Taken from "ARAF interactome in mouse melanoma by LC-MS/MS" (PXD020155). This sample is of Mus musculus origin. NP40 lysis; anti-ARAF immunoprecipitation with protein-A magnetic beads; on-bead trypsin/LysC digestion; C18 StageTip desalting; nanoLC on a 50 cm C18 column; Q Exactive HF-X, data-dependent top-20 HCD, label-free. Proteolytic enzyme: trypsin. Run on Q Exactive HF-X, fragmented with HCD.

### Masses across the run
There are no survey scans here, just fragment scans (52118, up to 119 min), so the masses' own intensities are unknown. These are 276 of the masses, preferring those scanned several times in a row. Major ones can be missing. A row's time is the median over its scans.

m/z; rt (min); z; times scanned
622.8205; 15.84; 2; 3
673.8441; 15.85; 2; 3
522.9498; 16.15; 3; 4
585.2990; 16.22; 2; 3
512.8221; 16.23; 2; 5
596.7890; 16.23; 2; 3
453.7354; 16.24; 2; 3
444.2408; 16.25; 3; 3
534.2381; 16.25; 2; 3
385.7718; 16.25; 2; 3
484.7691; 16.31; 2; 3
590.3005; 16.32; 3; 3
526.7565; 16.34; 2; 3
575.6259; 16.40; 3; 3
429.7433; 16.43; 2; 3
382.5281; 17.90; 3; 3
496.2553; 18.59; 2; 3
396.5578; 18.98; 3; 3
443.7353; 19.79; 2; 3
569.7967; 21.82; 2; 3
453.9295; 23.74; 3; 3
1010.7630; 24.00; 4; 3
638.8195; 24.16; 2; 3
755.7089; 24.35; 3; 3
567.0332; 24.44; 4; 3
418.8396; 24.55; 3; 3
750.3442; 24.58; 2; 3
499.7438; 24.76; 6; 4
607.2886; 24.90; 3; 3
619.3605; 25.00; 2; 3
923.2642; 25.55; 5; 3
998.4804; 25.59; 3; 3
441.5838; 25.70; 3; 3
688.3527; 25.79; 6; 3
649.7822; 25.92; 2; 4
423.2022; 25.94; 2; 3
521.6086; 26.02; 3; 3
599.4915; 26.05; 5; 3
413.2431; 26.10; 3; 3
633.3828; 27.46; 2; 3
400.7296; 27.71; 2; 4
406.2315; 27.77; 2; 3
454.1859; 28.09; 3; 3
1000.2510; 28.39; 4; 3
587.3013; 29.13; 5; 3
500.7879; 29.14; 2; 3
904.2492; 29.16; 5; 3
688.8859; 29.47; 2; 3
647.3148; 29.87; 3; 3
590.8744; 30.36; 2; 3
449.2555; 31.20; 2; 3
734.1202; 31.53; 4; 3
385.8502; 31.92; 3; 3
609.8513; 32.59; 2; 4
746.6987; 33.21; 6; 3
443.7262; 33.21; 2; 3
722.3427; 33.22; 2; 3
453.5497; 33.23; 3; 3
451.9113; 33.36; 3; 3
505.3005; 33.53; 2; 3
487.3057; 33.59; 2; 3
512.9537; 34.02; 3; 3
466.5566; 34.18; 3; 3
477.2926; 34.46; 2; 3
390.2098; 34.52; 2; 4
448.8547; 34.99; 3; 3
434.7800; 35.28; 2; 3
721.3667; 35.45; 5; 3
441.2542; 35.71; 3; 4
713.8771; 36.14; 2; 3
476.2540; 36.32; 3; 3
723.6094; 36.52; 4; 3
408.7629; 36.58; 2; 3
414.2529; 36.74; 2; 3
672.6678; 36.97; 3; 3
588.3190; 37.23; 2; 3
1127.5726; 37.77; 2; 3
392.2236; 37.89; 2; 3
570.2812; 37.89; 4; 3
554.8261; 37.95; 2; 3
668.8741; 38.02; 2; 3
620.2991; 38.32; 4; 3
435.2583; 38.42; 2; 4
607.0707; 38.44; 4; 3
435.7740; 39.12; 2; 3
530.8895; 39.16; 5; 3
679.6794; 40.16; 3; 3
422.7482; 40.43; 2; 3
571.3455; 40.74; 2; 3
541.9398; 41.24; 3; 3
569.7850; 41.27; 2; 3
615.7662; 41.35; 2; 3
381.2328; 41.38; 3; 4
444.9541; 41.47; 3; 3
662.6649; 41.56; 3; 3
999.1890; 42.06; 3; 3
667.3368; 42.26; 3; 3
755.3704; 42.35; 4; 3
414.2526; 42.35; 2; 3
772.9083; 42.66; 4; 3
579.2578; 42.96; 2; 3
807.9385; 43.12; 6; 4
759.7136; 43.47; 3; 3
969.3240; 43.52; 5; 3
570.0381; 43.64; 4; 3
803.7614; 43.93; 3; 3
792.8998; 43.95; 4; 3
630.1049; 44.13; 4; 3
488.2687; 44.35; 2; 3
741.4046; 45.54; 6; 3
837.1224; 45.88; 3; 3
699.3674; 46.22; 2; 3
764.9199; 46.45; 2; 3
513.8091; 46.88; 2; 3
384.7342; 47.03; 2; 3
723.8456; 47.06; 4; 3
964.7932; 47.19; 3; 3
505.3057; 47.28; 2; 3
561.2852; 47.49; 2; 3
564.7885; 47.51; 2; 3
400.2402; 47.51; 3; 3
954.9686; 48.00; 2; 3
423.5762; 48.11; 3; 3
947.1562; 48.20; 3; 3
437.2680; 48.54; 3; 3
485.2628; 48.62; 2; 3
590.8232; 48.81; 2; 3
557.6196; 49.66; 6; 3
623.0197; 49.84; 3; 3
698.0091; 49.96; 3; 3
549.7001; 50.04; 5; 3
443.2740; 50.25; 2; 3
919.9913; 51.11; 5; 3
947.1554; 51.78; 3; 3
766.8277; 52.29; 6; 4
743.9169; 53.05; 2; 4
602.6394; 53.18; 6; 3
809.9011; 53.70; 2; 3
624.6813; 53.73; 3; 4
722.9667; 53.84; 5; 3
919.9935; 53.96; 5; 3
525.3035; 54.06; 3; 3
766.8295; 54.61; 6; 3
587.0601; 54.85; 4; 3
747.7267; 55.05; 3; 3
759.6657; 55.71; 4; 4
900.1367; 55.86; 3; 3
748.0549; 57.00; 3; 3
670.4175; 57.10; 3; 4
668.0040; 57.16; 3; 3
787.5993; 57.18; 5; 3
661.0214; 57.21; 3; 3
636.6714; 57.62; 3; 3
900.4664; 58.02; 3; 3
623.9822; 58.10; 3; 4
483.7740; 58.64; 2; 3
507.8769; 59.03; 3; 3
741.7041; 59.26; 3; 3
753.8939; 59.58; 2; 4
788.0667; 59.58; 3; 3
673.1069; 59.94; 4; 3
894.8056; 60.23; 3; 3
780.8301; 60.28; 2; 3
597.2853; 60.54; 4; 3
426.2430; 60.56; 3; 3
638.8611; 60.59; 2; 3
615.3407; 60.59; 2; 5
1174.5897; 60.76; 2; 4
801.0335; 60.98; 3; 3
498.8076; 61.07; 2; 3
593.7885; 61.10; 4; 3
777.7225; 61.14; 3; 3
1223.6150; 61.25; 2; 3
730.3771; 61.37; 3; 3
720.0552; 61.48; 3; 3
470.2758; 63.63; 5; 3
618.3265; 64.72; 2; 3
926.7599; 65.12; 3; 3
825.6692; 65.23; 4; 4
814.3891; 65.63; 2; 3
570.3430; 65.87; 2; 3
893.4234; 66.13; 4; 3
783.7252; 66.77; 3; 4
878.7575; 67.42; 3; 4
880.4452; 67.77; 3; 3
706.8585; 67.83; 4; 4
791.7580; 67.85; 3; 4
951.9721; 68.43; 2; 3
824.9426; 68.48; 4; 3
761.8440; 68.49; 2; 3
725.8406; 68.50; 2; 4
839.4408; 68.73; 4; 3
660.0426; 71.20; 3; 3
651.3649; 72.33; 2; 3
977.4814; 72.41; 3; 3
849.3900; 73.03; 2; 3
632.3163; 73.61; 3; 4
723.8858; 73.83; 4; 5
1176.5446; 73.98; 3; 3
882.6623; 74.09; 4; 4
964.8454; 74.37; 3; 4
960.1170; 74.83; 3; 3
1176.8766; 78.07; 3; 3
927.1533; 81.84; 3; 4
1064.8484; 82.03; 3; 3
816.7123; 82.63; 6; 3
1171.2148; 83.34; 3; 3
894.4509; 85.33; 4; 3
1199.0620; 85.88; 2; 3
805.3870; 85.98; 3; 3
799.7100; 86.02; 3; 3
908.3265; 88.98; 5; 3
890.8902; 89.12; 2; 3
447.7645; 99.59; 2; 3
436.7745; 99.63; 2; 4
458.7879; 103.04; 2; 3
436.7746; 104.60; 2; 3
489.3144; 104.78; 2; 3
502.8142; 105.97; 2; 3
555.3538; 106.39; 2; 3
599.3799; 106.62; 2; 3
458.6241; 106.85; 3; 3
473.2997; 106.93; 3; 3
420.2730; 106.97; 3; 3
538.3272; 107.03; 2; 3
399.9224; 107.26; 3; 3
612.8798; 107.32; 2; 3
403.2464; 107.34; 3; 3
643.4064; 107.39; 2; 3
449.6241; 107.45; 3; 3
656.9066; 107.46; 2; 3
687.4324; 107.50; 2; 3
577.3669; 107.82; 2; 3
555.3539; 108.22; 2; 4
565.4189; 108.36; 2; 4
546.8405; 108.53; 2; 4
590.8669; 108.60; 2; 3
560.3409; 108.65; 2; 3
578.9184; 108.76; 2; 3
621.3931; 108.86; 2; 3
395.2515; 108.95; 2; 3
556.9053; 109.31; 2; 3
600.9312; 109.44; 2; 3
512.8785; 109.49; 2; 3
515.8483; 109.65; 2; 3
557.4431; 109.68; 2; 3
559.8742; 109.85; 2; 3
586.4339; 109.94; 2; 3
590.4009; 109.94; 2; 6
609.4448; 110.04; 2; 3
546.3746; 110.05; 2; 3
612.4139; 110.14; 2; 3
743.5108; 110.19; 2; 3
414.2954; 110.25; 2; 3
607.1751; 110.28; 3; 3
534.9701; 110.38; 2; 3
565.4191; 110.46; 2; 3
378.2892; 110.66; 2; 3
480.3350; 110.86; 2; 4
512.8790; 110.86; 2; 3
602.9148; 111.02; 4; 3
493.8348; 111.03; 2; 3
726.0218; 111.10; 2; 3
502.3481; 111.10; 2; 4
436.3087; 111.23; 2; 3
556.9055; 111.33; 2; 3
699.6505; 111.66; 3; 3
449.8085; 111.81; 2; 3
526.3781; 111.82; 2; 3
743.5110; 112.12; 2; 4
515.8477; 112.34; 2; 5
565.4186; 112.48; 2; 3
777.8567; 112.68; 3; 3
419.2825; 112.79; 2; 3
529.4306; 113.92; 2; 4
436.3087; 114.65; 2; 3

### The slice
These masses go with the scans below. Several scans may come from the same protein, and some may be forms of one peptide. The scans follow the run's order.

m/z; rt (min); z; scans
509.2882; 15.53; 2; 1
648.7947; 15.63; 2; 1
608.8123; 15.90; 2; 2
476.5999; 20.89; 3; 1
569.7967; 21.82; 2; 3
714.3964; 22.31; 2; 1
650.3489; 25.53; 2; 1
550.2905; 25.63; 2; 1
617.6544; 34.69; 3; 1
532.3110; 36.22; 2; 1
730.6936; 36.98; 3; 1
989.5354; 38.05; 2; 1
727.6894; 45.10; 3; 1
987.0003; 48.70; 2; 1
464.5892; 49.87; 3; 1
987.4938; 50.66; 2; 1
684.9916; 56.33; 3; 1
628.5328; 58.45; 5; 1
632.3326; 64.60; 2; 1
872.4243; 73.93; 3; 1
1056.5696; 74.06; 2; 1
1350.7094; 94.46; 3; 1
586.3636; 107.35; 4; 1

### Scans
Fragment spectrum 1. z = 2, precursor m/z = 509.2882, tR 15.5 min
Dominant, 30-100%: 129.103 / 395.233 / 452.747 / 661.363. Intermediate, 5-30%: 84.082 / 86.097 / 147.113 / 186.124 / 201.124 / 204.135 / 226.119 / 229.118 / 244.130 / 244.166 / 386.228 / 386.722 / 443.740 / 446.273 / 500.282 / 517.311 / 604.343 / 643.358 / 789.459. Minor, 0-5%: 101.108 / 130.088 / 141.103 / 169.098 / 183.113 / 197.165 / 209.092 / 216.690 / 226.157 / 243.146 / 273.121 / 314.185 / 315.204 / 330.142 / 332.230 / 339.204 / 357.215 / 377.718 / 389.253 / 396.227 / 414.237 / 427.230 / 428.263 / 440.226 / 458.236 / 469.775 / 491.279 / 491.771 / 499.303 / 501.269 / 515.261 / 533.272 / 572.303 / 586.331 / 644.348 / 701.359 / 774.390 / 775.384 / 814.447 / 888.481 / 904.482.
Matched peaks: 147.113 [y(1) +K]; 204.135 [y(2) +G]; 332.230 [y(3) +K]; 389.253 [y(4) +G]; 446.273 [y(5) +G]; 517.311 [y(6) +A]; 604.343 [y(7) +S]; 661.363 [y(8) +G]; 789.459 [y(9) +K]; 395.233 [y(9)²⁺]; 904.482 [y(10) +D]; 452.747 [y(10)²⁺]; 229.118 [b(2) +LD]; 357.215 [b(3) +K]; 414.237 [b(4) +G]; 501.269 [b(5) +S]; 572.303 [b(6) +A]; 814.447 [b(9) +GGK]; 129.103 [y(1)-H2O]; 130.088 [y(1)-NH3]; 186.124 [y(2)-H2O]; 315.204 [y(3)-NH3]; 586.331 [y(7)-H2O]; 643.358 [y(8)-H2O]; 386.228 [y(9)-H2O²⁺]; 386.722 [y(9)-NH3²⁺]; 443.740 [y(10)-H2O²⁺]; 339.204 [b(3)-H2O]; 396.227 [b(4)-H2O]; 427.230 [b(10)-H2O²⁺]; 201.124 [a(2)]; 500.282 [precursor-H2O²⁺]; 243.146 [GGK internal]; 244.130 [DK internal]; 273.121 [GSAG internal]; 314.185 [AGGK internal]; 84.082 [imm K-NH3]; 86.097 [imm L/I]; 101.108 [imm K]
Best match: LDKGSAGGKGK
Posterior probability: 99%
Source protein: Treacle protein (Tcof1, O08784)

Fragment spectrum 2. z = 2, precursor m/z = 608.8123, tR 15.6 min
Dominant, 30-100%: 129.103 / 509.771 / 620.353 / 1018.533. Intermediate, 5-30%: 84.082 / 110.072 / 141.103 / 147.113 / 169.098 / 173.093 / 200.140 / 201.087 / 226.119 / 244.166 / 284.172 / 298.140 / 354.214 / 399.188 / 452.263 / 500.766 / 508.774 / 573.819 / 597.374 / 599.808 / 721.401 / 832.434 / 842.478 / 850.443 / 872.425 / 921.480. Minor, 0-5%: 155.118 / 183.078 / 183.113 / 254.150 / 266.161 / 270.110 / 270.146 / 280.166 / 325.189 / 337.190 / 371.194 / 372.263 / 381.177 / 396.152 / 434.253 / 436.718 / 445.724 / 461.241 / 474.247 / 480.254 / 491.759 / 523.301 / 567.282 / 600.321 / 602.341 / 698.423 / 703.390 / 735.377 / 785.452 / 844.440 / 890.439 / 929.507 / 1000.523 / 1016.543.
Matched peaks: 147.113 [y(1) +K]; 244.166 [y(2) +P]; 372.263 [y(3) +K]; 597.374 [y(5) +PQ]; 698.423 [y(6) +T]; 785.452 [y(7) +S]; 842.478 [y(8) +G]; 929.507 [y(9) +S]; 1016.543 [y(10) +S]; 508.774 [y(10)²⁺]; 201.087 [b(2) +EA]; 129.103 [y(1)-H2O]; 183.078 [b(2)-H2O]; 270.110 [b(3)-H2O]; 173.093 [a(2)]; 599.808 [precursor-H2O²⁺]; 84.082 [imm K-NH3]
Best match: EASSGSTPQKPK
Posterior probability: 90%
Source protein: Treacle protein (Tcof1, O08784)
Further peaks fit a co-eluting peptide: AKPAETPAPAHK (2+, m/z 609.34): 200.140 [b(2)]; 284.172 [y(2)]; 452.263 [y(4)]; 523.301 [y(5)]; 620.353 [y(6)]; 721.401 [y(7)]; 850.443 [y(8)]; 921.480 [y(9)]; 1018.533 [y(10)]

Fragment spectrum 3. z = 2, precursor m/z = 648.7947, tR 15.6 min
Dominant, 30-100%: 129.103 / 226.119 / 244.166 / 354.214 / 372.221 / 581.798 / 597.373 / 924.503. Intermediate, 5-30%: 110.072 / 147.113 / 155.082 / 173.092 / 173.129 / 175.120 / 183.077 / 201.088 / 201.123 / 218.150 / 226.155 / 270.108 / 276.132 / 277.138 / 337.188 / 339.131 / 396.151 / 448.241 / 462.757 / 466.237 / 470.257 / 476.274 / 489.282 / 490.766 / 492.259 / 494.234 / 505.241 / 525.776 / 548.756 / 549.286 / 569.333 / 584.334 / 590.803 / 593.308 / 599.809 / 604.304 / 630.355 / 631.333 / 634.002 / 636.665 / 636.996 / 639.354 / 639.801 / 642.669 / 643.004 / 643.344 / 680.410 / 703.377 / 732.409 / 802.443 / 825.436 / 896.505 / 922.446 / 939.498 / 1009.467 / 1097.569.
Against scan 2, the neutral mass is about 79.96 Da heavier. Shared peaks include scan 2's b(2), y(1), y(2) and y(5). Shifted by that mass, divided by the ion's charge: scan 2's y(8) to 922.446, y(9) to 1009.467, y(10)²⁺ to 548.756.
Matched peaks: 147.113 [y(1) +K]; 244.166 [y(2) +P]; 597.373 [y(5) +PQK]; 922.446 [y(8) +GST[Phospho]]; 1009.467 [y(9) +S]; 505.241 [y(9)²⁺]; 548.756 [y(10)²⁺ +S]; 201.088 [b(2) +EA]; 129.103 [y(1)-H2O]; 226.155 [y(2)-H2O]; 680.410 [y(6)-H3PO4]; 183.077 [b(2)-H2O]; 270.108 [b(3)-H2O]; 173.092 [a(2)]; 599.809 [precursor-H3PO4²⁺]; 354.214 [PQK internal]
Best match: EASSGST[Phospho]PQKPK
Posterior probability: 85%
Other possibilities: EASSGS[Phospho]TPQKPK [10%]
Too few site-determining ions to place the modification firmly.
Source protein: Treacle protein (Tcof1, O08784)

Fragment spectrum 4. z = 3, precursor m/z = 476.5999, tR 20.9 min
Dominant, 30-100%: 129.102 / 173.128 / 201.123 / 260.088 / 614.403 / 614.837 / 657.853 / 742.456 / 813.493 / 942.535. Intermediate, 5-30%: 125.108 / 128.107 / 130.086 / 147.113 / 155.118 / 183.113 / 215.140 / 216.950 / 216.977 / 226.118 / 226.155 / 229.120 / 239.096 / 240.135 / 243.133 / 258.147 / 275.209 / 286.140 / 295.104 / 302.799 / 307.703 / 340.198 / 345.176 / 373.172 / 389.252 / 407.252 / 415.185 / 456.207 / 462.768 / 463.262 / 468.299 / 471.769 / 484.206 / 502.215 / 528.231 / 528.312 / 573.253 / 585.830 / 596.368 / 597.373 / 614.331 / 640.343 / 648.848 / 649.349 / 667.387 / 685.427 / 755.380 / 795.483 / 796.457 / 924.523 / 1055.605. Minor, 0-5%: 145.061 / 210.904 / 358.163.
Matched peaks: 147.113 [y(1) +K]; 275.209 [y(2) +K]; 389.252 [y(3) +N]; 614.403 [y(5) +PK]; 307.703 [y(5)²⁺]; 685.427 [y(6) +A]; 742.456 [y(7) +G]; 813.493 [y(8) +A]; 407.252 [y(8)²⁺]; 942.535 [y(9) +E]; 471.769 [y(9)²⁺]; 1055.605 [y(10) +L]; 528.312 [y(10)²⁺]; 585.830 [y(11)²⁺ +D]; 614.331 [y(12)²⁺ +G]; 657.853 [y(13)²⁺ +S]; 201.123 [b(2) +LS]; 258.147 [b(3) +G]; 373.172 [b(4) +D]; 129.102 [y(1)-H2O]; 130.086 [y(1)-NH3]; 597.373 [y(5)-NH3]; 796.457 [y(8)-NH3]; 924.523 [y(9)-H2O]; 462.768 [y(9)-H2O²⁺]; 463.262 [y(9)-NH3²⁺]; 648.848 [y(13)-H2O²⁺]; 649.349 [y(13)-NH3²⁺]; 183.113 [b(2)-H2O]; 240.135 [b(3)-H2O]; 173.128 [a(2)]; 345.176 [a(4)]; 145.061 [SG internal]; 215.140 [LE-CO internal]; 226.118 [GAP internal]; 226.155 [PK internal]; 229.120 [DL internal]; 243.133 [LE internal]; 260.088 [SGD internal]; 286.140 [GDL internal]; 340.198 [PKN internal]; 358.163 [DLE internal]; 415.185 [GDLE internal]; 614.837 [y(12)²⁺ M+1]
Best match: LSGDLEAGAPKNKK
Posterior probability: 99%
Source protein: Treacle protein (Tcof1, O08784)

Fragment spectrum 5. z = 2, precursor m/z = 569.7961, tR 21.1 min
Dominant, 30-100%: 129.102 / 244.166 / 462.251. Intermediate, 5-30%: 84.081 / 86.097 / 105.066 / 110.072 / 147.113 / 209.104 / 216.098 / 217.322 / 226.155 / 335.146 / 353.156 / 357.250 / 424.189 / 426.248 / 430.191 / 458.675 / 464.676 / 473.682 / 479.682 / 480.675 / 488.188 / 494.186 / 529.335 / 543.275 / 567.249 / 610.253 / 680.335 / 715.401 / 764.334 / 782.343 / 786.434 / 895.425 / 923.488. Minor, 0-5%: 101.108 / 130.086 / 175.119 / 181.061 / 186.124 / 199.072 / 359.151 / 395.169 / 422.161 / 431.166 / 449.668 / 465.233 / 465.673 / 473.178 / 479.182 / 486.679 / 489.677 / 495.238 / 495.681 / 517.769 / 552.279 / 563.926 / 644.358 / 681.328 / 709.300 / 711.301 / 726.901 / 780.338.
Matched peaks: 147.113 [y(1) +K]; 244.166 [y(2) +P]; 357.250 [y(3) +L]; 529.335 [y(5) +TA]; 644.358 [y(6) +D]; 715.401 [y(7) +A]; 786.434 [y(8) +A]; 923.488 [y(9) +H]; 462.251 [y(9)²⁺]; 216.098 [b(2) +SQ]; 353.156 [b(3) +H]; 424.189 [b(4) +A]; 610.253 [b(6) +AD]; 711.301 [b(7) +T]; 782.343 [b(8) +A]; 895.425 [b(9) +L]; 129.102 [y(1)-H2O]; 130.086 [y(1)-NH3]; 226.155 [y(2)-H2O]; 517.769 [y(10)-NH3²⁺]; 199.072 [b(2)-NH3]; 335.146 [b(3)-H2O]; 764.334 [b(8)-H2O]; 209.104 [HA internal]; 395.169 [HAAD internal]; 84.081 [imm K-NH3]; 86.097 [imm L/I]; 101.108 [imm K]; 110.072 [imm H]
Best match: SQHAADTALPK
Posterior probability: 99%
Source protein: Treacle protein (Tcof1, O08784)

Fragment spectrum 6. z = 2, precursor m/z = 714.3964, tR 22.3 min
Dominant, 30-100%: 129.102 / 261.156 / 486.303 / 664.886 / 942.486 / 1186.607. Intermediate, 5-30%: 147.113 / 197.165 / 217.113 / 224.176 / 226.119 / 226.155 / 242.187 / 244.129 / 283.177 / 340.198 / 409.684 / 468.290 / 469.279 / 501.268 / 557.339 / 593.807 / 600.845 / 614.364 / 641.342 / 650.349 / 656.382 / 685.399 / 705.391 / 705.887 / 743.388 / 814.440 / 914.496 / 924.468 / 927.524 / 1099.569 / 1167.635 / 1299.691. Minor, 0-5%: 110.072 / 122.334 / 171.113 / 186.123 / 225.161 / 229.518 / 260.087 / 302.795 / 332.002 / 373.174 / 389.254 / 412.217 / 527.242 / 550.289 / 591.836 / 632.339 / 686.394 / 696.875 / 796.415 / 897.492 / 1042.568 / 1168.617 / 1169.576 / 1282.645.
Matched peaks: 147.113 [y(1) +K]; 261.156 [y(2) +N]; 389.254 [y(3) +K]; 486.303 [y(4) +P]; 557.339 [y(5) +A]; 614.364 [y(6) +G]; 685.399 [y(7) +A]; 927.524 [y(9) +LE]; 1042.568 [y(10) +D]; 1099.569 [y(11) +G]; 550.289 [y(11)²⁺]; 1186.607 [y(12) +S]; 593.807 [y(12)²⁺]; 1299.691 [y(13) +L]; 650.349 [y(13)²⁺]; 242.187 [b(2) +KL]; 501.268 [b(5) +SGD]; 743.388 [b(7) +LE]; 814.440 [b(8) +A]; 942.486 [b(10) +GA]; 1167.635 [b(12) +PK]; 641.342 [b(13)²⁺ +N]; 129.102 [y(1)-H2O]; 244.129 [y(2)-NH3]; 468.290 [y(4)-H2O]; 469.279 [y(4)-NH3]; 1169.576 [y(12)-NH3]; 1282.645 [y(13)-NH3]; 224.176 [b(2)-H2O]; 225.161 [b(2)-NH3]; 796.415 [b(8)-H2O]; 924.468 [b(10)-H2O]; 632.339 [b(13)-H2O²⁺]; 914.496 [a(10)]; 705.391 [precursor-H2O²⁺]; 705.887 [precursor-NH3²⁺]; 226.119 [GAP internal]; 226.155 [PK internal]; 260.087 [SGD internal]; 340.198 [PKN internal]; 373.174 [LSGD internal]
Best match: KLSGDLEAGAPKNK
Posterior probability: 99%
Source protein: Treacle protein (Tcof1, O08784)

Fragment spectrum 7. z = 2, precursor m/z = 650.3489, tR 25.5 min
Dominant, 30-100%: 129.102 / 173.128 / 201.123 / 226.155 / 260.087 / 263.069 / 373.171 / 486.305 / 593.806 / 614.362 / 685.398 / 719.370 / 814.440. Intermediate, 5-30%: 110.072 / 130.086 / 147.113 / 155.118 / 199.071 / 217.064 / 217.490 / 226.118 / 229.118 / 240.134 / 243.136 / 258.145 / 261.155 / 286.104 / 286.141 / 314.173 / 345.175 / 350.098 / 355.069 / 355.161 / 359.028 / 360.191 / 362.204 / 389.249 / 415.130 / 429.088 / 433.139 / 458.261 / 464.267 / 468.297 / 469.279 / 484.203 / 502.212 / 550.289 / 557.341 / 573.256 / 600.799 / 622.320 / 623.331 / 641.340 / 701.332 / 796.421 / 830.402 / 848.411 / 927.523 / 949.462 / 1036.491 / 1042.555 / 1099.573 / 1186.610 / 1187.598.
Relative to scan 4, the neutral mass is about 128.09 Da lighter. The peaks in common include that scan's b(2), b(3), b(4) and y(1). Shifted by that mass: that scan's y(3) to 261.155 (y(2) here), y(5) to 486.305 (y(4) here), y(6) to 557.341 (y(5) here), y(7) to 614.362 (y(6) here), y(8) to 685.398 (y(7) here).
Matched peaks: 147.113 [y(1) +K]; 261.155 [y(2) +N]; 389.249 [y(3) +K]; 486.305 [y(4) +P]; 557.341 [y(5) +A]; 614.362 [y(6) +G]; 685.398 [y(7) +A]; 814.440 [y(8) +E]; 927.523 [y(9) +L]; 464.267 [y(9)²⁺]; 1042.555 [y(10) +D]; 1099.573 [y(11) +G]; 550.289 [y(11)²⁺]; 1186.610 [y(12) +S]; 593.806 [y(12)²⁺]; 201.123 [b(2) +LS]; 258.145 [b(3) +G]; 373.171 [b(4) +D]; 129.102 [y(1)-H2O]; 130.086 [y(1)-NH3]; 469.279 [y(4)-NH3]; 240.134 [b(3)-H2O]; 355.161 [b(4)-H2O]; 173.128 [a(2)]; 345.175 [a(4)]; 641.340 [precursor-H2O²⁺]; 226.118 [GAP internal]; 226.155 [PK internal]; 229.118 [DL internal]; 243.136 [LE internal]; 260.087 [SGD internal]; 286.141 [GDL internal]; 314.173 [LEA internal]
Best match: LSGDLEAGAPKNK
Posterior probability: 99%
Source protein: Treacle protein (Tcof1, O08784)
Further peaks fit a co-eluting peptide: M[Oxidation]DSTEPPYSQK (2+, m/z 649.78): 263.069 [b(2)]; 362.204 [y(3)]; 622.320 [y(5)]; 719.370 [y(6)]; 848.411 [y(7)]; 949.462 [y(8)]; 1036.491 [y(9)]

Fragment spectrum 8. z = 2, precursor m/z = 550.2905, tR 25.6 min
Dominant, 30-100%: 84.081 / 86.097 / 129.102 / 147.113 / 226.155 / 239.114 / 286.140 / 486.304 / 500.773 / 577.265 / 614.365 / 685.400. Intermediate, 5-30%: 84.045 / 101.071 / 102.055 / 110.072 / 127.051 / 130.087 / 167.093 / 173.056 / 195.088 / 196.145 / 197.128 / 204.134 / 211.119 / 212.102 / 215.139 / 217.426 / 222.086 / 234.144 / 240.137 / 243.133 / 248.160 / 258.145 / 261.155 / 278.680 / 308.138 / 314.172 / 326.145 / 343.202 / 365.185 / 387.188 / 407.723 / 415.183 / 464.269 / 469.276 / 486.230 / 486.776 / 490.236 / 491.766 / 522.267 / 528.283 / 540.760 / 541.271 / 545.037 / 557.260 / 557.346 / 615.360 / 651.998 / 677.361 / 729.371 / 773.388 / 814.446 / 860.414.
Compared with scan 7, this peptide measures about 200.12 Da lighter. Shared peaks include scan 7's y(1), y(2), y(4), y(5), y(6), y(7), y(8) and y(9)²⁺. Moved by the same mass: scan 7's b(4) to 173.056 (b(2) here).
Matched peaks: 147.113 [y(1) +K]; 261.155 [y(2) +N]; 486.304 [y(4) +PK]; 557.346 [y(5) +A]; 614.365 [y(6) +G]; 685.400 [y(7) +A]; 343.202 [y(7)²⁺]; 814.446 [y(8) +E]; 407.723 [y(8)²⁺]; 464.269 [y(9)²⁺ +L]; 173.056 [b(2) +GD]; 286.140 [b(3) +L]; 415.183 [b(4) +E]; 129.102 [y(1)-H2O]; 130.087 [y(1)-NH3]; 469.276 [y(4)-NH3]; 258.145 [a(3)]; 387.188 [a(4)]; 314.172 [LEA internal]; 84.045 [imm E-H2O]; 84.081 [imm K-NH3]; 86.097 [imm L/I]; 102.055 [imm E]
Best match: GDLEAGAPKNK
Posterior probability: 99%
Source protein: Treacle protein (Tcof1, O08784)

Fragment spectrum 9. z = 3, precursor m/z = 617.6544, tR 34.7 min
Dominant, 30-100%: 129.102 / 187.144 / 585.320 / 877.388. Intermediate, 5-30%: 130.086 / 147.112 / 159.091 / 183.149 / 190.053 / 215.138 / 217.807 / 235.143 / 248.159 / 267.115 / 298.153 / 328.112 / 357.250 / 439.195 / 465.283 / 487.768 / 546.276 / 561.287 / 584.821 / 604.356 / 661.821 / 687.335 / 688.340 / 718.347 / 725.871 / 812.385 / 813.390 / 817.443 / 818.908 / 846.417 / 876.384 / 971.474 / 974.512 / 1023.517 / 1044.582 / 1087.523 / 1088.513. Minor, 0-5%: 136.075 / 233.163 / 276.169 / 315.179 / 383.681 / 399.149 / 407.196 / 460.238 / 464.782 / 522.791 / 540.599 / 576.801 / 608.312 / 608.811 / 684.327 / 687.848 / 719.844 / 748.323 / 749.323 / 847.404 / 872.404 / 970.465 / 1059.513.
Matched peaks: 147.112 [y(1) +K]; 248.159 [y(2) +T]; 604.356 [y(5) +KEV]; 661.821 [y(12)²⁺]; 725.871 [y(13)²⁺ +K]; 818.908 [y(14)²⁺ +W]; 546.276 [y(14)³⁺]; 215.138 [b(2) +TL]; 688.340 [b(12)²⁺]; 129.102 [y(1)-H2O]; 130.086 [y(1)-NH3]; 187.144 [a(2)]; 159.091 [imm W]
Best match: TLWKDDSSTNVKEVTK
Posterior probability: 90%
Source protein: Sp110 nuclear body protein (Sp110, Q8BVK9)
Further peaks fit a co-eluting peptide: IFKDLGTPSEK (2+, m/z 617.84): 460.238 [y(4)]; 561.287 [y(5)]; 846.417 [y(8)]; 974.512 [y(9)]

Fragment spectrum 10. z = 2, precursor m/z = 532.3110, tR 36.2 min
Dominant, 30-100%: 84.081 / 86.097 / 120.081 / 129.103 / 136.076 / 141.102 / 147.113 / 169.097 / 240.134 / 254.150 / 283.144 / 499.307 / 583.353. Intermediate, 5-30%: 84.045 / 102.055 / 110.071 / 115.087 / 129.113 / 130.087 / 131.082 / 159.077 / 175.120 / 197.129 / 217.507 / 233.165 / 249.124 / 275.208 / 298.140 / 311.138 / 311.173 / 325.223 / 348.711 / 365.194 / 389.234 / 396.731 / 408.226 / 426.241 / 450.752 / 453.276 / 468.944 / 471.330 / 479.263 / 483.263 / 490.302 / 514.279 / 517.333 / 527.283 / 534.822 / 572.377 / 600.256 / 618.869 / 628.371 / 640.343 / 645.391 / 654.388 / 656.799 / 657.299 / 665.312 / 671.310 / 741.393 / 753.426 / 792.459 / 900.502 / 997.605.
Matched peaks: 147.113 [y(1) +K]; 517.333 [y(4) +EKL]; 645.391 [y(5) +Q]; 792.459 [y(6) +F]; 396.731 [y(6)²⁺]; 453.276 [y(7)²⁺ +L]; 159.077 [b(2) +GT]; 129.103 [y(1)-H2O]; 130.087 [y(1)-NH3]; 628.371 [y(5)-NH3]; 254.150 [b(3)-H2O]; 131.082 [a(2)]; 84.045 [imm E-H2O]; 84.081 [imm K-NH3]; 86.097 [imm L/I]; 102.055 [imm E]; 120.081 [imm F]
Best match: GTLFQEKLK
Posterior probability: 98%
Source protein: Sp110 nuclear body protein (Sp110, Q8BVK9)

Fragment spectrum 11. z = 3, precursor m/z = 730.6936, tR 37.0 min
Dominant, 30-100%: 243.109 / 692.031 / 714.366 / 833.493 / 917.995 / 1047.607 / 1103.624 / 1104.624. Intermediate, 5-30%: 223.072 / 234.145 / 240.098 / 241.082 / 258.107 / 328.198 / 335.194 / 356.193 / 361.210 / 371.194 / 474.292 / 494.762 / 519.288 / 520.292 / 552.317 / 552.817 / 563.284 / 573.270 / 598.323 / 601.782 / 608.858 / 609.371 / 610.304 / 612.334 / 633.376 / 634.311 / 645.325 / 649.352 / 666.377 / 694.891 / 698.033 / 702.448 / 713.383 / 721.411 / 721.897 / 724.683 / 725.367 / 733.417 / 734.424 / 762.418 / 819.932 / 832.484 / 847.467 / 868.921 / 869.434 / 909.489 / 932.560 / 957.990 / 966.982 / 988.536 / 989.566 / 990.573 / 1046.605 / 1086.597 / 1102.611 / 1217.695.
Matched peaks: 234.145 [y(2) +SK]; 335.194 [y(3) +T]; 563.284 [y(5) +PM]; 634.311 [y(6) +A]; 762.418 [y(7) +K]; 494.762 [y(9)²⁺ +PE]; 868.921 [y(16)²⁺]; 966.982 [y(18)²⁺ +PV]; 258.107 [b(2) +EQ]; 601.782 [b(11)²⁺]; 819.932 [y(16)-H3PO4²⁺]; 917.995 [y(18)-H3PO4²⁺]; 957.990 [y(18)-H2O²⁺]; 240.098 [b(2)-H2O]; 241.082 [b(2)-NH3]; 698.033 [precursor-H3PO4³⁺]; 724.683 [precursor-H2O³⁺]
Best match: EQPVPRASAVS[Phospho]PEKAPMTSK
Posterior probability: 45%
Other possibilities: EQPVPRAS[Phospho]AVSPEKAPMTSK [40%]
Too few site-determining ions to place the modification firmly.
Source protein: Treacle protein (Tcof1, O08784)

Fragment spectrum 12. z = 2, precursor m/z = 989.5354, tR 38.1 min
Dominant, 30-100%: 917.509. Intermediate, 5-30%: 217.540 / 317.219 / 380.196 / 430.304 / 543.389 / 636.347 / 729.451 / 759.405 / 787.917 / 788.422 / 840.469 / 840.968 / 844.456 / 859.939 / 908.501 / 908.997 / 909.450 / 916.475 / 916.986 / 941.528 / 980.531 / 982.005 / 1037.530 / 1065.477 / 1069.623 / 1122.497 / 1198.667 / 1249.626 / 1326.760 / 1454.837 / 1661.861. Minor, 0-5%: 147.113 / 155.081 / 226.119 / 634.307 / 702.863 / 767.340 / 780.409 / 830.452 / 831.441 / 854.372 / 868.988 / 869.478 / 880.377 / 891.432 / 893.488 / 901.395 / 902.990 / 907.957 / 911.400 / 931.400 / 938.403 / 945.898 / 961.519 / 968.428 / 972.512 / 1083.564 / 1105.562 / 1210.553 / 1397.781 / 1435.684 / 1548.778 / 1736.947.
Matched peaks: 147.113 [y(1) +K]; 317.219 [y(3) +GI]; 430.304 [y(4) +L]; 543.389 [y(5) +L]; 729.451 [y(7) +GE]; 941.528 [y(9) +PD]; 1069.623 [y(10) +K]; 1198.667 [y(11) +E]; 1326.760 [y(12) +K]; 1397.781 [y(13) +A]; 1454.837 [y(14) +G]; 840.469 [y(16)²⁺ +PQ]; 1736.947 [y(17) +G]; 868.988 [y(17)²⁺]; 917.509 [y(18)²⁺ +P]; 780.409 [b(9)]; 909.450 [b(10) +E]; 1037.530 [b(11) +K]; 1249.626 [b(13) +PD]; 1435.684 [b(15) +GE]; 1548.778 [b(16) +L]; 1661.861 [b(17) +L]; 831.441 [b(17)²⁺]; 859.939 [b(18)²⁺ +G]; 916.475 [b(19)²⁺ +I]; 908.501 [y(18)-H2O²⁺]; 908.997 [y(18)-NH3²⁺]; 634.307 [b(8)-H2O]; 891.432 [b(10)-H2O]; 907.957 [b(19)-NH3²⁺]; 980.531 [precursor-H2O²⁺]; 155.081 [PG internal]; 226.119 [PQ internal]; 380.196 [PGPQ internal]; 840.968 [y(16)²⁺ M+1]
Best match: GSPGPQGAKEKPDGELLGIK
Posterior probability: 99%
Source protein: Treacle protein (Tcof1, O08784)

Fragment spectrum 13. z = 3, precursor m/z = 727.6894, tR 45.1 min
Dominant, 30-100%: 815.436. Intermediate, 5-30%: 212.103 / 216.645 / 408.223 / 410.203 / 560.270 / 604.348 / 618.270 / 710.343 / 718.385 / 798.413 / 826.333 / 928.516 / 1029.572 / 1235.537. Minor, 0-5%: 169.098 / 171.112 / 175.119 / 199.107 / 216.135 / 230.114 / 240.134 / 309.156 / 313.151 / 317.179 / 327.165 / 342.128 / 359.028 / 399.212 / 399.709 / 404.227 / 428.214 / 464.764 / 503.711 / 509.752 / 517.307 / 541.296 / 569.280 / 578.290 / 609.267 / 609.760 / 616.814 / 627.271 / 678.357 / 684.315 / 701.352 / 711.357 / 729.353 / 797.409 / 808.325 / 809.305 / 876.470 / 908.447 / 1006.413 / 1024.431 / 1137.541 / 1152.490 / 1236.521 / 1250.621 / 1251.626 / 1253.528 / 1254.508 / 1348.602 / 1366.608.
Matched peaks: 175.119 [y(1) +R]; 404.227 [y(3) +TQ]; 517.307 [y(4) +I]; 604.348 [y(5) +S]; 718.385 [y(6) +N]; 815.436 [y(7) +P]; 408.223 [y(7)²⁺]; 928.516 [y(8) +L]; 464.764 [y(8)²⁺]; 1029.572 [y(9) +T]; 678.357 [y(12)²⁺ +PTQ]; 216.135 [b(2) +KS]; 317.179 [b(3) +T]; 826.333 [b(8)]; 1024.431 [b(10) +PT]; 1152.490 [b(11) +Q]; 1253.528 [b(12) +T]; 627.271 [b(12)²⁺]; 1366.608 [b(13) +L]; 701.352 [y(6)-NH3]; 798.413 [y(7)-NH3]; 399.212 [y(7)-H2O²⁺]; 399.709 [y(7)-NH3²⁺]; 199.107 [b(2)-NH3]; 560.270 [b(6)-H3PO4]; 808.325 [b(8)-H2O]; 809.305 [b(8)-NH3]; 1006.413 [b(10)-H2O]; 503.711 [b(10)-H2O²⁺]; 1235.537 [b(12)-H2O]; 1236.521 [b(12)-NH3]; 578.290 [b(12)-H3PO4²⁺]; 618.270 [b(12)-H2O²⁺]; 1348.602 [b(13)-H2O]; 169.098 [PA internal]; 212.103 [PN internal]; 230.114 [TQ internal]; 309.156 [PTQ-H2O internal]; 327.165 [PTQ internal]; 428.214 [PTQT internal]; 541.296 [PTQTL internal]
Best match: KSTSSS[Phospho]PAPTQTLPNSITQR
Posterior probability: 65%
Other possibilities: KSTSS[Phospho]SPAPTQTLPNSITQR [20%]; KSTS[Phospho]SSPAPTQTLPNSITQR [15%]
Too few site-determining ions to place the modification firmly.
Source protein: Treacle protein (Tcof1, O08784)

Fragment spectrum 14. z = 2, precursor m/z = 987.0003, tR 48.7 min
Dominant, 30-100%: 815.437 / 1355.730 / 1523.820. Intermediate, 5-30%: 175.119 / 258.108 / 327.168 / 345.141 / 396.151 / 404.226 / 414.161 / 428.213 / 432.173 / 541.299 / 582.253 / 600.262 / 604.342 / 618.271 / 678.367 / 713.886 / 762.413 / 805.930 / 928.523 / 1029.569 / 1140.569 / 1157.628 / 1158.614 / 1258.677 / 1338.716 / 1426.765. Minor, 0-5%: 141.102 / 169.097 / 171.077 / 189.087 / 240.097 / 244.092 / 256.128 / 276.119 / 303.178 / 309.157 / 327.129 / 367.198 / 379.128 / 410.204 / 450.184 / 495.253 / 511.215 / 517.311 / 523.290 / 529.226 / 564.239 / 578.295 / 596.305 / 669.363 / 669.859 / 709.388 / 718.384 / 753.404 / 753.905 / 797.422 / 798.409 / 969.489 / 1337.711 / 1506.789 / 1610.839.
Matched peaks: 175.119 [y(1) +R]; 303.178 [y(2) +Q]; 404.226 [y(3) +T]; 517.311 [y(4) +I]; 604.342 [y(5) +S]; 718.384 [y(6) +N]; 815.437 [y(7) +P]; 928.523 [y(8) +L]; 1029.569 [y(9) +T]; 1157.628 [y(10) +Q]; 1258.677 [y(11) +T]; 1355.730 [y(12) +P]; 678.367 [y(12)²⁺]; 1426.765 [y(13) +A]; 713.886 [y(13)²⁺]; 1523.820 [y(14) +P]; 762.413 [y(14)²⁺]; 1610.839 [y(15) +S]; 805.930 [y(15)²⁺]; 189.087 [b(2) +ST]; 276.119 [b(3) +S]; 450.184 [b(5) +SS]; 618.271 [b(7) +PA]; 797.422 [y(7)-H2O]; 798.409 [y(7)-NH3]; 1337.711 [y(12)-H2O]; 669.363 [y(12)-H2O²⁺]; 669.859 [y(12)-NH3²⁺]; 1506.789 [y(14)-NH3]; 753.404 [y(14)-H2O²⁺]; 753.905 [y(14)-NH3²⁺]; 171.077 [b(2)-H2O]; 258.108 [b(3)-H2O]; 345.141 [b(4)-H2O]; 432.173 [b(5)-H2O]; 529.226 [b(6)-H2O]; 600.262 [b(7)-H2O]; 141.102 [PA-CO internal]; 169.097 [PA internal]; 256.128 [SPA internal]; 309.157 [PTQ-H2O internal]; 327.168 [PTQ internal]; 367.198 [PAPT internal]; 428.213 [PTQT internal]; 495.253 [PAPTQ internal]; 541.299 [PTQTL internal]; 596.305 [PAPTQT internal]
Best match: STSSSPAPTQTLPNSITQR
Posterior probability: 99%
Source protein: Treacle protein (Tcof1, O08784)

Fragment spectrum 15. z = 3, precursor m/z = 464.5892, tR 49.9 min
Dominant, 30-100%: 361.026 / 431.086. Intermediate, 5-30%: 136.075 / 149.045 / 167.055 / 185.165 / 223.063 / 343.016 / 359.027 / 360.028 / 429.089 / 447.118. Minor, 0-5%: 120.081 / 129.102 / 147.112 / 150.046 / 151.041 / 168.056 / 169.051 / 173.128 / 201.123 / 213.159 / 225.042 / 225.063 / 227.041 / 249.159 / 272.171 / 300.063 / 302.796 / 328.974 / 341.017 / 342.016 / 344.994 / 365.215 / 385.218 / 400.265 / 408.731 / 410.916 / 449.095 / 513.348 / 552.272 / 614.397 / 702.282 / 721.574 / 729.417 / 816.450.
Matched peaks: 147.112 [y(1) +K]; 400.265 [y(3) +PR]; 513.348 [y(4) +L]; 614.397 [y(5) +T]; 729.417 [y(6) +D]; 365.215 [y(6)²⁺]; 816.450 [y(7) +S]; 408.731 [y(7)²⁺]; 129.102 [y(1)-H2O]; 136.075 [imm Y]
Best match: EGLYLSDTLPRK
Posterior probability: 90%
Source protein: Pleckstrin homology-like domain family B member 2 (Phldb2, Q8K1N2)

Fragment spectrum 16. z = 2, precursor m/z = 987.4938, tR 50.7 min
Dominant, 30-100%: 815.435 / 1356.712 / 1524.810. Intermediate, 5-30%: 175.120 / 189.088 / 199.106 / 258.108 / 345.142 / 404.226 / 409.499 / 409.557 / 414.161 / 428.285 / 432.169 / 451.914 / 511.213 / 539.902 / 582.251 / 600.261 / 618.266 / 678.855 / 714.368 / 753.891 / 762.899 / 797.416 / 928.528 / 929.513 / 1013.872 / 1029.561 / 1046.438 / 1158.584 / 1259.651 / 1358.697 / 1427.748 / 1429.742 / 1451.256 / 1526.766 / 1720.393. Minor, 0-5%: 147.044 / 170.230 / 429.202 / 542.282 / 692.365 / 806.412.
Against scan 14, the neutral mass is about 0.99 Da heavier. Recurring here: scan 14's b(2), b(7), y(1), y(3), y(7), y(8) and y(9). Shifted by that mass, divided by the ion's charge: that scan's y(11) to 1259.651, y(12) to 1356.712, y(12)²⁺ to 678.855, y(13) to 1427.748, y(13)²⁺ to 714.368.
Matched peaks: 175.120 [y(1) +R]; 404.226 [y(3) +TQ]; 815.435 [y(7)]; 928.528 [y(8) +L]; 1029.561 [y(9) +T]; 1259.651 [y(11) +TQ[Deamidated]]; 1356.712 [y(12) +P]; 678.855 [y(12)²⁺]; 1427.748 [y(13) +A]; 714.368 [y(13)²⁺]; 1524.810 [y(14) +P]; 762.899 [y(14)²⁺]; 806.412 [y(15)²⁺ +S]; 189.088 [b(2) +ST]; 618.266 [b(7)]; 797.416 [y(7)-H2O]; 753.891 [y(14)-H2O²⁺]; 258.108 [b(3)-H2O]; 345.142 [b(4)-H2O]; 432.169 [b(5)-H2O]; 600.261 [b(7)-H2O]; 199.106 [PT internal]; 542.282 [PTQ[Deamidated]TL internal]
Best match: STSSSPAPTQ[Deamidated]TLPNSITQR
Posterior probability: 95%
Source protein: Treacle protein (Tcof1, O08784)

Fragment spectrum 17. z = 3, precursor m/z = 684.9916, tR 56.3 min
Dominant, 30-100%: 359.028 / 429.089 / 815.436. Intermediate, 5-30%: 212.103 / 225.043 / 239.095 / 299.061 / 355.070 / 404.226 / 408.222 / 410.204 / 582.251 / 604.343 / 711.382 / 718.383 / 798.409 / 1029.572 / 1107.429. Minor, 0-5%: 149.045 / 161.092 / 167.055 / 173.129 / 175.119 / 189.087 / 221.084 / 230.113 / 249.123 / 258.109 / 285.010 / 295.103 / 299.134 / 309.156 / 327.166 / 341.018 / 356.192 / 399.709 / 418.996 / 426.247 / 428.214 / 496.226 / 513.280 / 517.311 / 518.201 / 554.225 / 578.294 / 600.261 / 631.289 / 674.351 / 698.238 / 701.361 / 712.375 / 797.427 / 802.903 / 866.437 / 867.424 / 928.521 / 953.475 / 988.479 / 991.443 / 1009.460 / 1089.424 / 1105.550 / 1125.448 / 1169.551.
Against scan 14, the neutral mass is about 79.97 Da heavier. Shared peaks include that scan's y(1), y(3), y(4), y(5), y(6), y(7), y(8) and y(9). Shifted by that mass: scan 14's b(7) to 698.238.
Matched peaks: 175.119 [y(1) +R]; 404.226 [y(3) +TQ]; 517.311 [y(4) +I]; 604.343 [y(5) +S]; 718.383 [y(6) +N]; 815.436 [y(7) +P]; 408.222 [y(7)²⁺]; 928.521 [y(8) +L]; 1029.572 [y(9) +T]; 189.087 [b(2) +ST]; 698.238 [b(7)]; 1125.448 [b(11)]; 701.361 [y(6)-NH3]; 797.427 [y(7)-H2O]; 798.409 [y(7)-NH3]; 399.709 [y(7)-NH3²⁺]; 258.109 [b(3)-H2O]; 600.261 [b(7)-H3PO4]; 1107.429 [b(11)-H2O]; 161.092 [a(2)]; 212.103 [PN internal]; 230.113 [TQ internal]; 299.134 [PNS internal]; 309.156 [PTQ-H2O internal]; 327.166 [PTQ internal]; 428.214 [PTQT internal]
Best match: STSSS[Phospho]PAPTQTLPNSITQR
Posterior probability: 65%
Other possibilities: STS[Phospho]SSPAPTQTLPNSITQR [15%]; STSS[Phospho]SPAPTQTLPNSITQR [10%]
Too few site-determining ions to place the modification firmly.
Source protein: Treacle protein (Tcof1, O08784)

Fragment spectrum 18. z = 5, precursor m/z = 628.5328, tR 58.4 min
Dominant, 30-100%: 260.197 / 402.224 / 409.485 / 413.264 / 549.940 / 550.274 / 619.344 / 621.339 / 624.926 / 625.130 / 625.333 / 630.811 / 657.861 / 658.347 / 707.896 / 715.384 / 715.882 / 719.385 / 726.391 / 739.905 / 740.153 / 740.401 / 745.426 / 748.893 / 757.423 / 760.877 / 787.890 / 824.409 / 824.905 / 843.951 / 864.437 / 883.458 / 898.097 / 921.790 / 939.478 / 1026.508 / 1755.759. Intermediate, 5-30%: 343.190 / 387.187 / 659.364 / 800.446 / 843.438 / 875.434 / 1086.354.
Matched peaks: 260.197 [y(2) +LK]; 719.385 [y(7)]; 939.478 [y(9) +GY]; 1026.508 [y(10) +S]; 630.811 [y(12)²⁺ +PH]; 787.890 [y(15)²⁺ +SNL]; 657.861 [b(11)²⁺]; 726.391 [b(12)²⁺ +H]; 883.458 [b(15)²⁺ +LSN]; 659.364 [b(17)³⁺ +LP]; 864.437 [y(8)-H2O]; 624.926 [precursor-H2O⁵⁺]; 625.130 [precursor-NH3⁵⁺]; 625.333 [precursor-NH3⁵⁺ M+1]
Best match: FDQKQELGRVIHLSNLPHSGYSDSAVLK
Posterior probability: 90%
Source protein: Matrin-3 (Matr3, Q8K310)

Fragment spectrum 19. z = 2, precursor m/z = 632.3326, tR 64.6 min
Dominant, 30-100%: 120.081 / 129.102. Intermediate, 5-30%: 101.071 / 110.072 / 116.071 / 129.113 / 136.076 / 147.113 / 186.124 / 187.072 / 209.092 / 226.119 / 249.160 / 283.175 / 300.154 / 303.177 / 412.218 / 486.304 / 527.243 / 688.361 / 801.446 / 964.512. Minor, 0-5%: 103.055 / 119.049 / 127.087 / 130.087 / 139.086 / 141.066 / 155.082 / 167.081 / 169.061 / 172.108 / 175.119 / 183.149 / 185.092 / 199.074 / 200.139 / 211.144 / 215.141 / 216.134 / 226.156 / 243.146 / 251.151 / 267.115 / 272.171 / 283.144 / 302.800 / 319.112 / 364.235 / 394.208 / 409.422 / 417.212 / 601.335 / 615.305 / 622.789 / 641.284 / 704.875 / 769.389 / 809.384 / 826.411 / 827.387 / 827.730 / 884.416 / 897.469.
Relative to scan 15, this peptide measures about 128.10 Da lighter. Moved by the same mass: scan 15's y(3) to 272.171 (y(2) here), y(5) to 486.304 (y(4) here), y(6) to 601.335 (y(5) here), y(7) to 688.361 (y(6) here).
Matched peaks: 175.119 [y(1) +R]; 272.171 [y(2) +P]; 486.304 [y(4) +TL]; 601.335 [y(5) +D]; 688.361 [y(6) +S]; 801.446 [y(7) +L]; 964.512 [y(8) +Y]; 187.072 [b(2) +EG]; 300.154 [b(3) +L]; 169.061 [b(2)-H2O]; 129.113 [imm R]; 136.076 [imm Y]
Best match: EGLYLSDTLPR
Posterior probability: 99%
Source protein: Pleckstrin homology-like domain family B member 2 (Phldb2, Q8K1N2)

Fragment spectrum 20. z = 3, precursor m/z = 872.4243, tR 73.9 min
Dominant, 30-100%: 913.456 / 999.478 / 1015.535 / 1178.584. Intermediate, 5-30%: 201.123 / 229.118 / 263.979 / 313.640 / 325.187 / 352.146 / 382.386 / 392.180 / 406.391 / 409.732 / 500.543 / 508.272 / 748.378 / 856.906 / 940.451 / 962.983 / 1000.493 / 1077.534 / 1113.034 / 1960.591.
Matched peaks: 748.378 [y(6)]; 1015.535 [y(9) +PGI]; 508.272 [y(9)²⁺]; 856.906 [y(16)²⁺]; 913.456 [y(17)²⁺ +L]; 962.983 [y(18)²⁺ +V]; 229.118 [b(2) +DL]; 392.180 [b(3) +Y]; 201.123 [a(2)]
Best match: DLYANNVLSGGTTMYPGIADRMQK
Posterior probability: 90%
Source protein: Actin, alpha cardiac muscle 1 (Actc1, P68033) (or a close relative)

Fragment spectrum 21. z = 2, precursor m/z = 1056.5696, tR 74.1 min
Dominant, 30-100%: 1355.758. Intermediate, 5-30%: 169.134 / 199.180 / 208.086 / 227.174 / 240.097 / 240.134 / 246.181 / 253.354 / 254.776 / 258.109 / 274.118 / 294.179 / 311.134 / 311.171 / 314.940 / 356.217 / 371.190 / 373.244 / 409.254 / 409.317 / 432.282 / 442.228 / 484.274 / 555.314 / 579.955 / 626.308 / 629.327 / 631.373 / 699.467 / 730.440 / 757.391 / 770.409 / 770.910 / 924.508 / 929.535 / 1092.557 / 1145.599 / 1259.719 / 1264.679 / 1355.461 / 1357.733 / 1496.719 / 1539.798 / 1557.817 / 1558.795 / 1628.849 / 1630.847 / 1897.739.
Matched peaks: 246.181 [y(2) +VK]; 432.282 [y(4) +SV]; 631.373 [y(6) +QA]; 730.440 [y(7) +V]; 929.535 [y(9) +AQ]; 1145.599 [y(11) +SE]; 1355.758 [y(13) +PL]; 1557.817 [y(14) +W[Oxidation]]; 1628.849 [y(15) +A]; 227.174 [b(2) +LL]; 356.217 [b(3) +E]; 484.274 [b(4) +Q]; 555.314 [b(5) +A]; 757.391 [b(6) +W[Oxidation]]; 1539.798 [y(14)-H2O]; 770.409 [y(14)-H2O²⁺]; 770.910 [y(14)-NH3²⁺]; 199.180 [a(2)]; 240.097 [EQ-H2O internal]; 258.109 [EQ internal]; 274.118 [AW[Oxidation] internal]; 371.190 [LEQ internal]; 442.228 [LEQA internal]; 626.308 [PLSEAQ internal]
Best match: LLEQAW[Oxidation]PLSEAQVQASVVK
Posterior probability: 90%
Source protein: Treacle protein (Tcof1, O08784)

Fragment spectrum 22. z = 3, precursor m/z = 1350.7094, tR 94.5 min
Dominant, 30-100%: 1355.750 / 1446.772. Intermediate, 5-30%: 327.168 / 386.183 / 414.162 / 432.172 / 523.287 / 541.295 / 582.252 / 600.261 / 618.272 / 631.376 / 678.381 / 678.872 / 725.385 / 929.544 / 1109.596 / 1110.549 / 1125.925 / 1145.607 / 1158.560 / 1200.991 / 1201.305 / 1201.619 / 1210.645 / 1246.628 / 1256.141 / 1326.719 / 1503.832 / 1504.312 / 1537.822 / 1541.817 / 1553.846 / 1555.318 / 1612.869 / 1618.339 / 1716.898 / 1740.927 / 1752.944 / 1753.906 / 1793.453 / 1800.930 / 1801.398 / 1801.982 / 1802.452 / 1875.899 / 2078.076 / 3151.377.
Against scan 21, the neutral mass is about 1937.98 Da heavier. Shared peaks include scan 21's y(6), y(9), y(11) and y(13).
Matched peaks: 631.376 [y(6)]; 929.544 [y(9) +AQV]; 1145.607 [y(11) +SE]; 1355.750 [y(13) +PL]; 678.381 [y(13)²⁺]; 1541.817 [y(14) +W]; 1612.869 [y(15) +A]; 1740.927 [y(16) +Q]; 1446.772 [y(26)²⁺]; 1553.846 [y(28)²⁺ +TL]; 618.272 [b(7)]; 1158.560 [b(12)]; 432.172 [b(5)-H2O]; 600.261 [b(7)-H2O]; 1246.628 [b(24)-NH3²⁺]; 1800.930 [b(34)-H2O²⁺]; 1801.398 [b(34)-NH3²⁺]; 327.168 [PTQ internal]; 386.183 [QAW internal]; 541.295 [PTQTL internal]
Best match: STSSSPAPTQTLPNSITQRLLEQAWPLSEAQVQASVVK
Posterior probability: 90%
Source protein: Treacle protein (Tcof1, O08784)

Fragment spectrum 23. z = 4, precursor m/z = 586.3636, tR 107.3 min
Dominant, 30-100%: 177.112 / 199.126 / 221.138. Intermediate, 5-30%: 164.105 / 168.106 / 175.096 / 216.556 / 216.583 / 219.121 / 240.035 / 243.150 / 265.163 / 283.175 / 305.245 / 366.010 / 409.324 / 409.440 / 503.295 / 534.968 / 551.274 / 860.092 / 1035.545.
Matched peaks: no assignments
Best match: none found

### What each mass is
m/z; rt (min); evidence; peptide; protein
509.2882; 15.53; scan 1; LDKGSAGGKGK; Tcof1
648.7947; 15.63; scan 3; EASSGST[Phospho]PQKPK (site uncertain); Tcof1
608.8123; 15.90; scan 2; EASSGSTPQKPK; Tcof1
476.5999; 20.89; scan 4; LSGDLEAGAPKNKK; Tcof1
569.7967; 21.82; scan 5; SQHAADTALPK; Tcof1
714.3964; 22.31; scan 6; KLSGDLEAGAPKNK; Tcof1
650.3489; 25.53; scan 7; LSGDLEAGAPKNK; Tcof1
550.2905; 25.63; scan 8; GDLEAGAPKNK; Tcof1
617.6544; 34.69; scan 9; TLWKDDSSTNVKEVTK; Sp110
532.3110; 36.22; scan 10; GTLFQEKLK; Sp110
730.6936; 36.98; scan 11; EQPVPRASAVS[Phospho]PEKAPMTSK (site uncertain); Tcof1
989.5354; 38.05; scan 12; GSPGPQGAKEKPDGELLGIK; Tcof1
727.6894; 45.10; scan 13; KSTSSS[Phospho]PAPTQTLPNSITQR (site uncertain); Tcof1
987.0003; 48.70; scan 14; STSSSPAPTQTLPNSITQR; Tcof1
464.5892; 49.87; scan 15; EGLYLSDTLPRK; Phldb2
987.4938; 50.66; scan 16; STSSSPAPTQ[Deamidated]TLPNSITQR; Tcof1
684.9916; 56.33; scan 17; STSSS[Phospho]PAPTQTLPNSITQR (site uncertain); Tcof1
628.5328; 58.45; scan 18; FDQKQELGRVIHLSNLPHSGYSDSAVLK; Matr3
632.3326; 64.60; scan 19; EGLYLSDTLPR; Phldb2
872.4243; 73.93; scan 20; DLYANNVLSGGTTMYPGIADRMQK; Actc1 (or a close relative)
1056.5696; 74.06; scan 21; LLEQAW[Oxidation]PLSEAQVQASVVK; Tcof1
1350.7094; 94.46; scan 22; STSSSPAPTQTLPNSITQRLLEQAWPLSEAQVQASVVK; Tcof1
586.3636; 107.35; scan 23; no label; -

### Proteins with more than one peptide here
- Scans 1, 2, 3, 4, 5, 6, 7, 8, 11, 12, 13, 14, 16, 17, 21 and 22: 13 peptides of Treacle protein (Tcof1, O08784). These scans cover residues 1093-1103, 1108-1119, 1123-1161, 1189-1203, 1206-1225 and 1230-1260 of its 1320 residues.
- Scans 9 and 10: 2 peptides of Sp110 nuclear body protein (Sp110, Q8BVK9). These scans cover residues 293-308 and 371-379 of its 445 residues.
- Scans 15 and 19: 2 peptides of Pleckstrin homology-like domain family B member 2 (Phldb2, Q8K1N2). These scans cover residues 887-898 of its 1249 residues.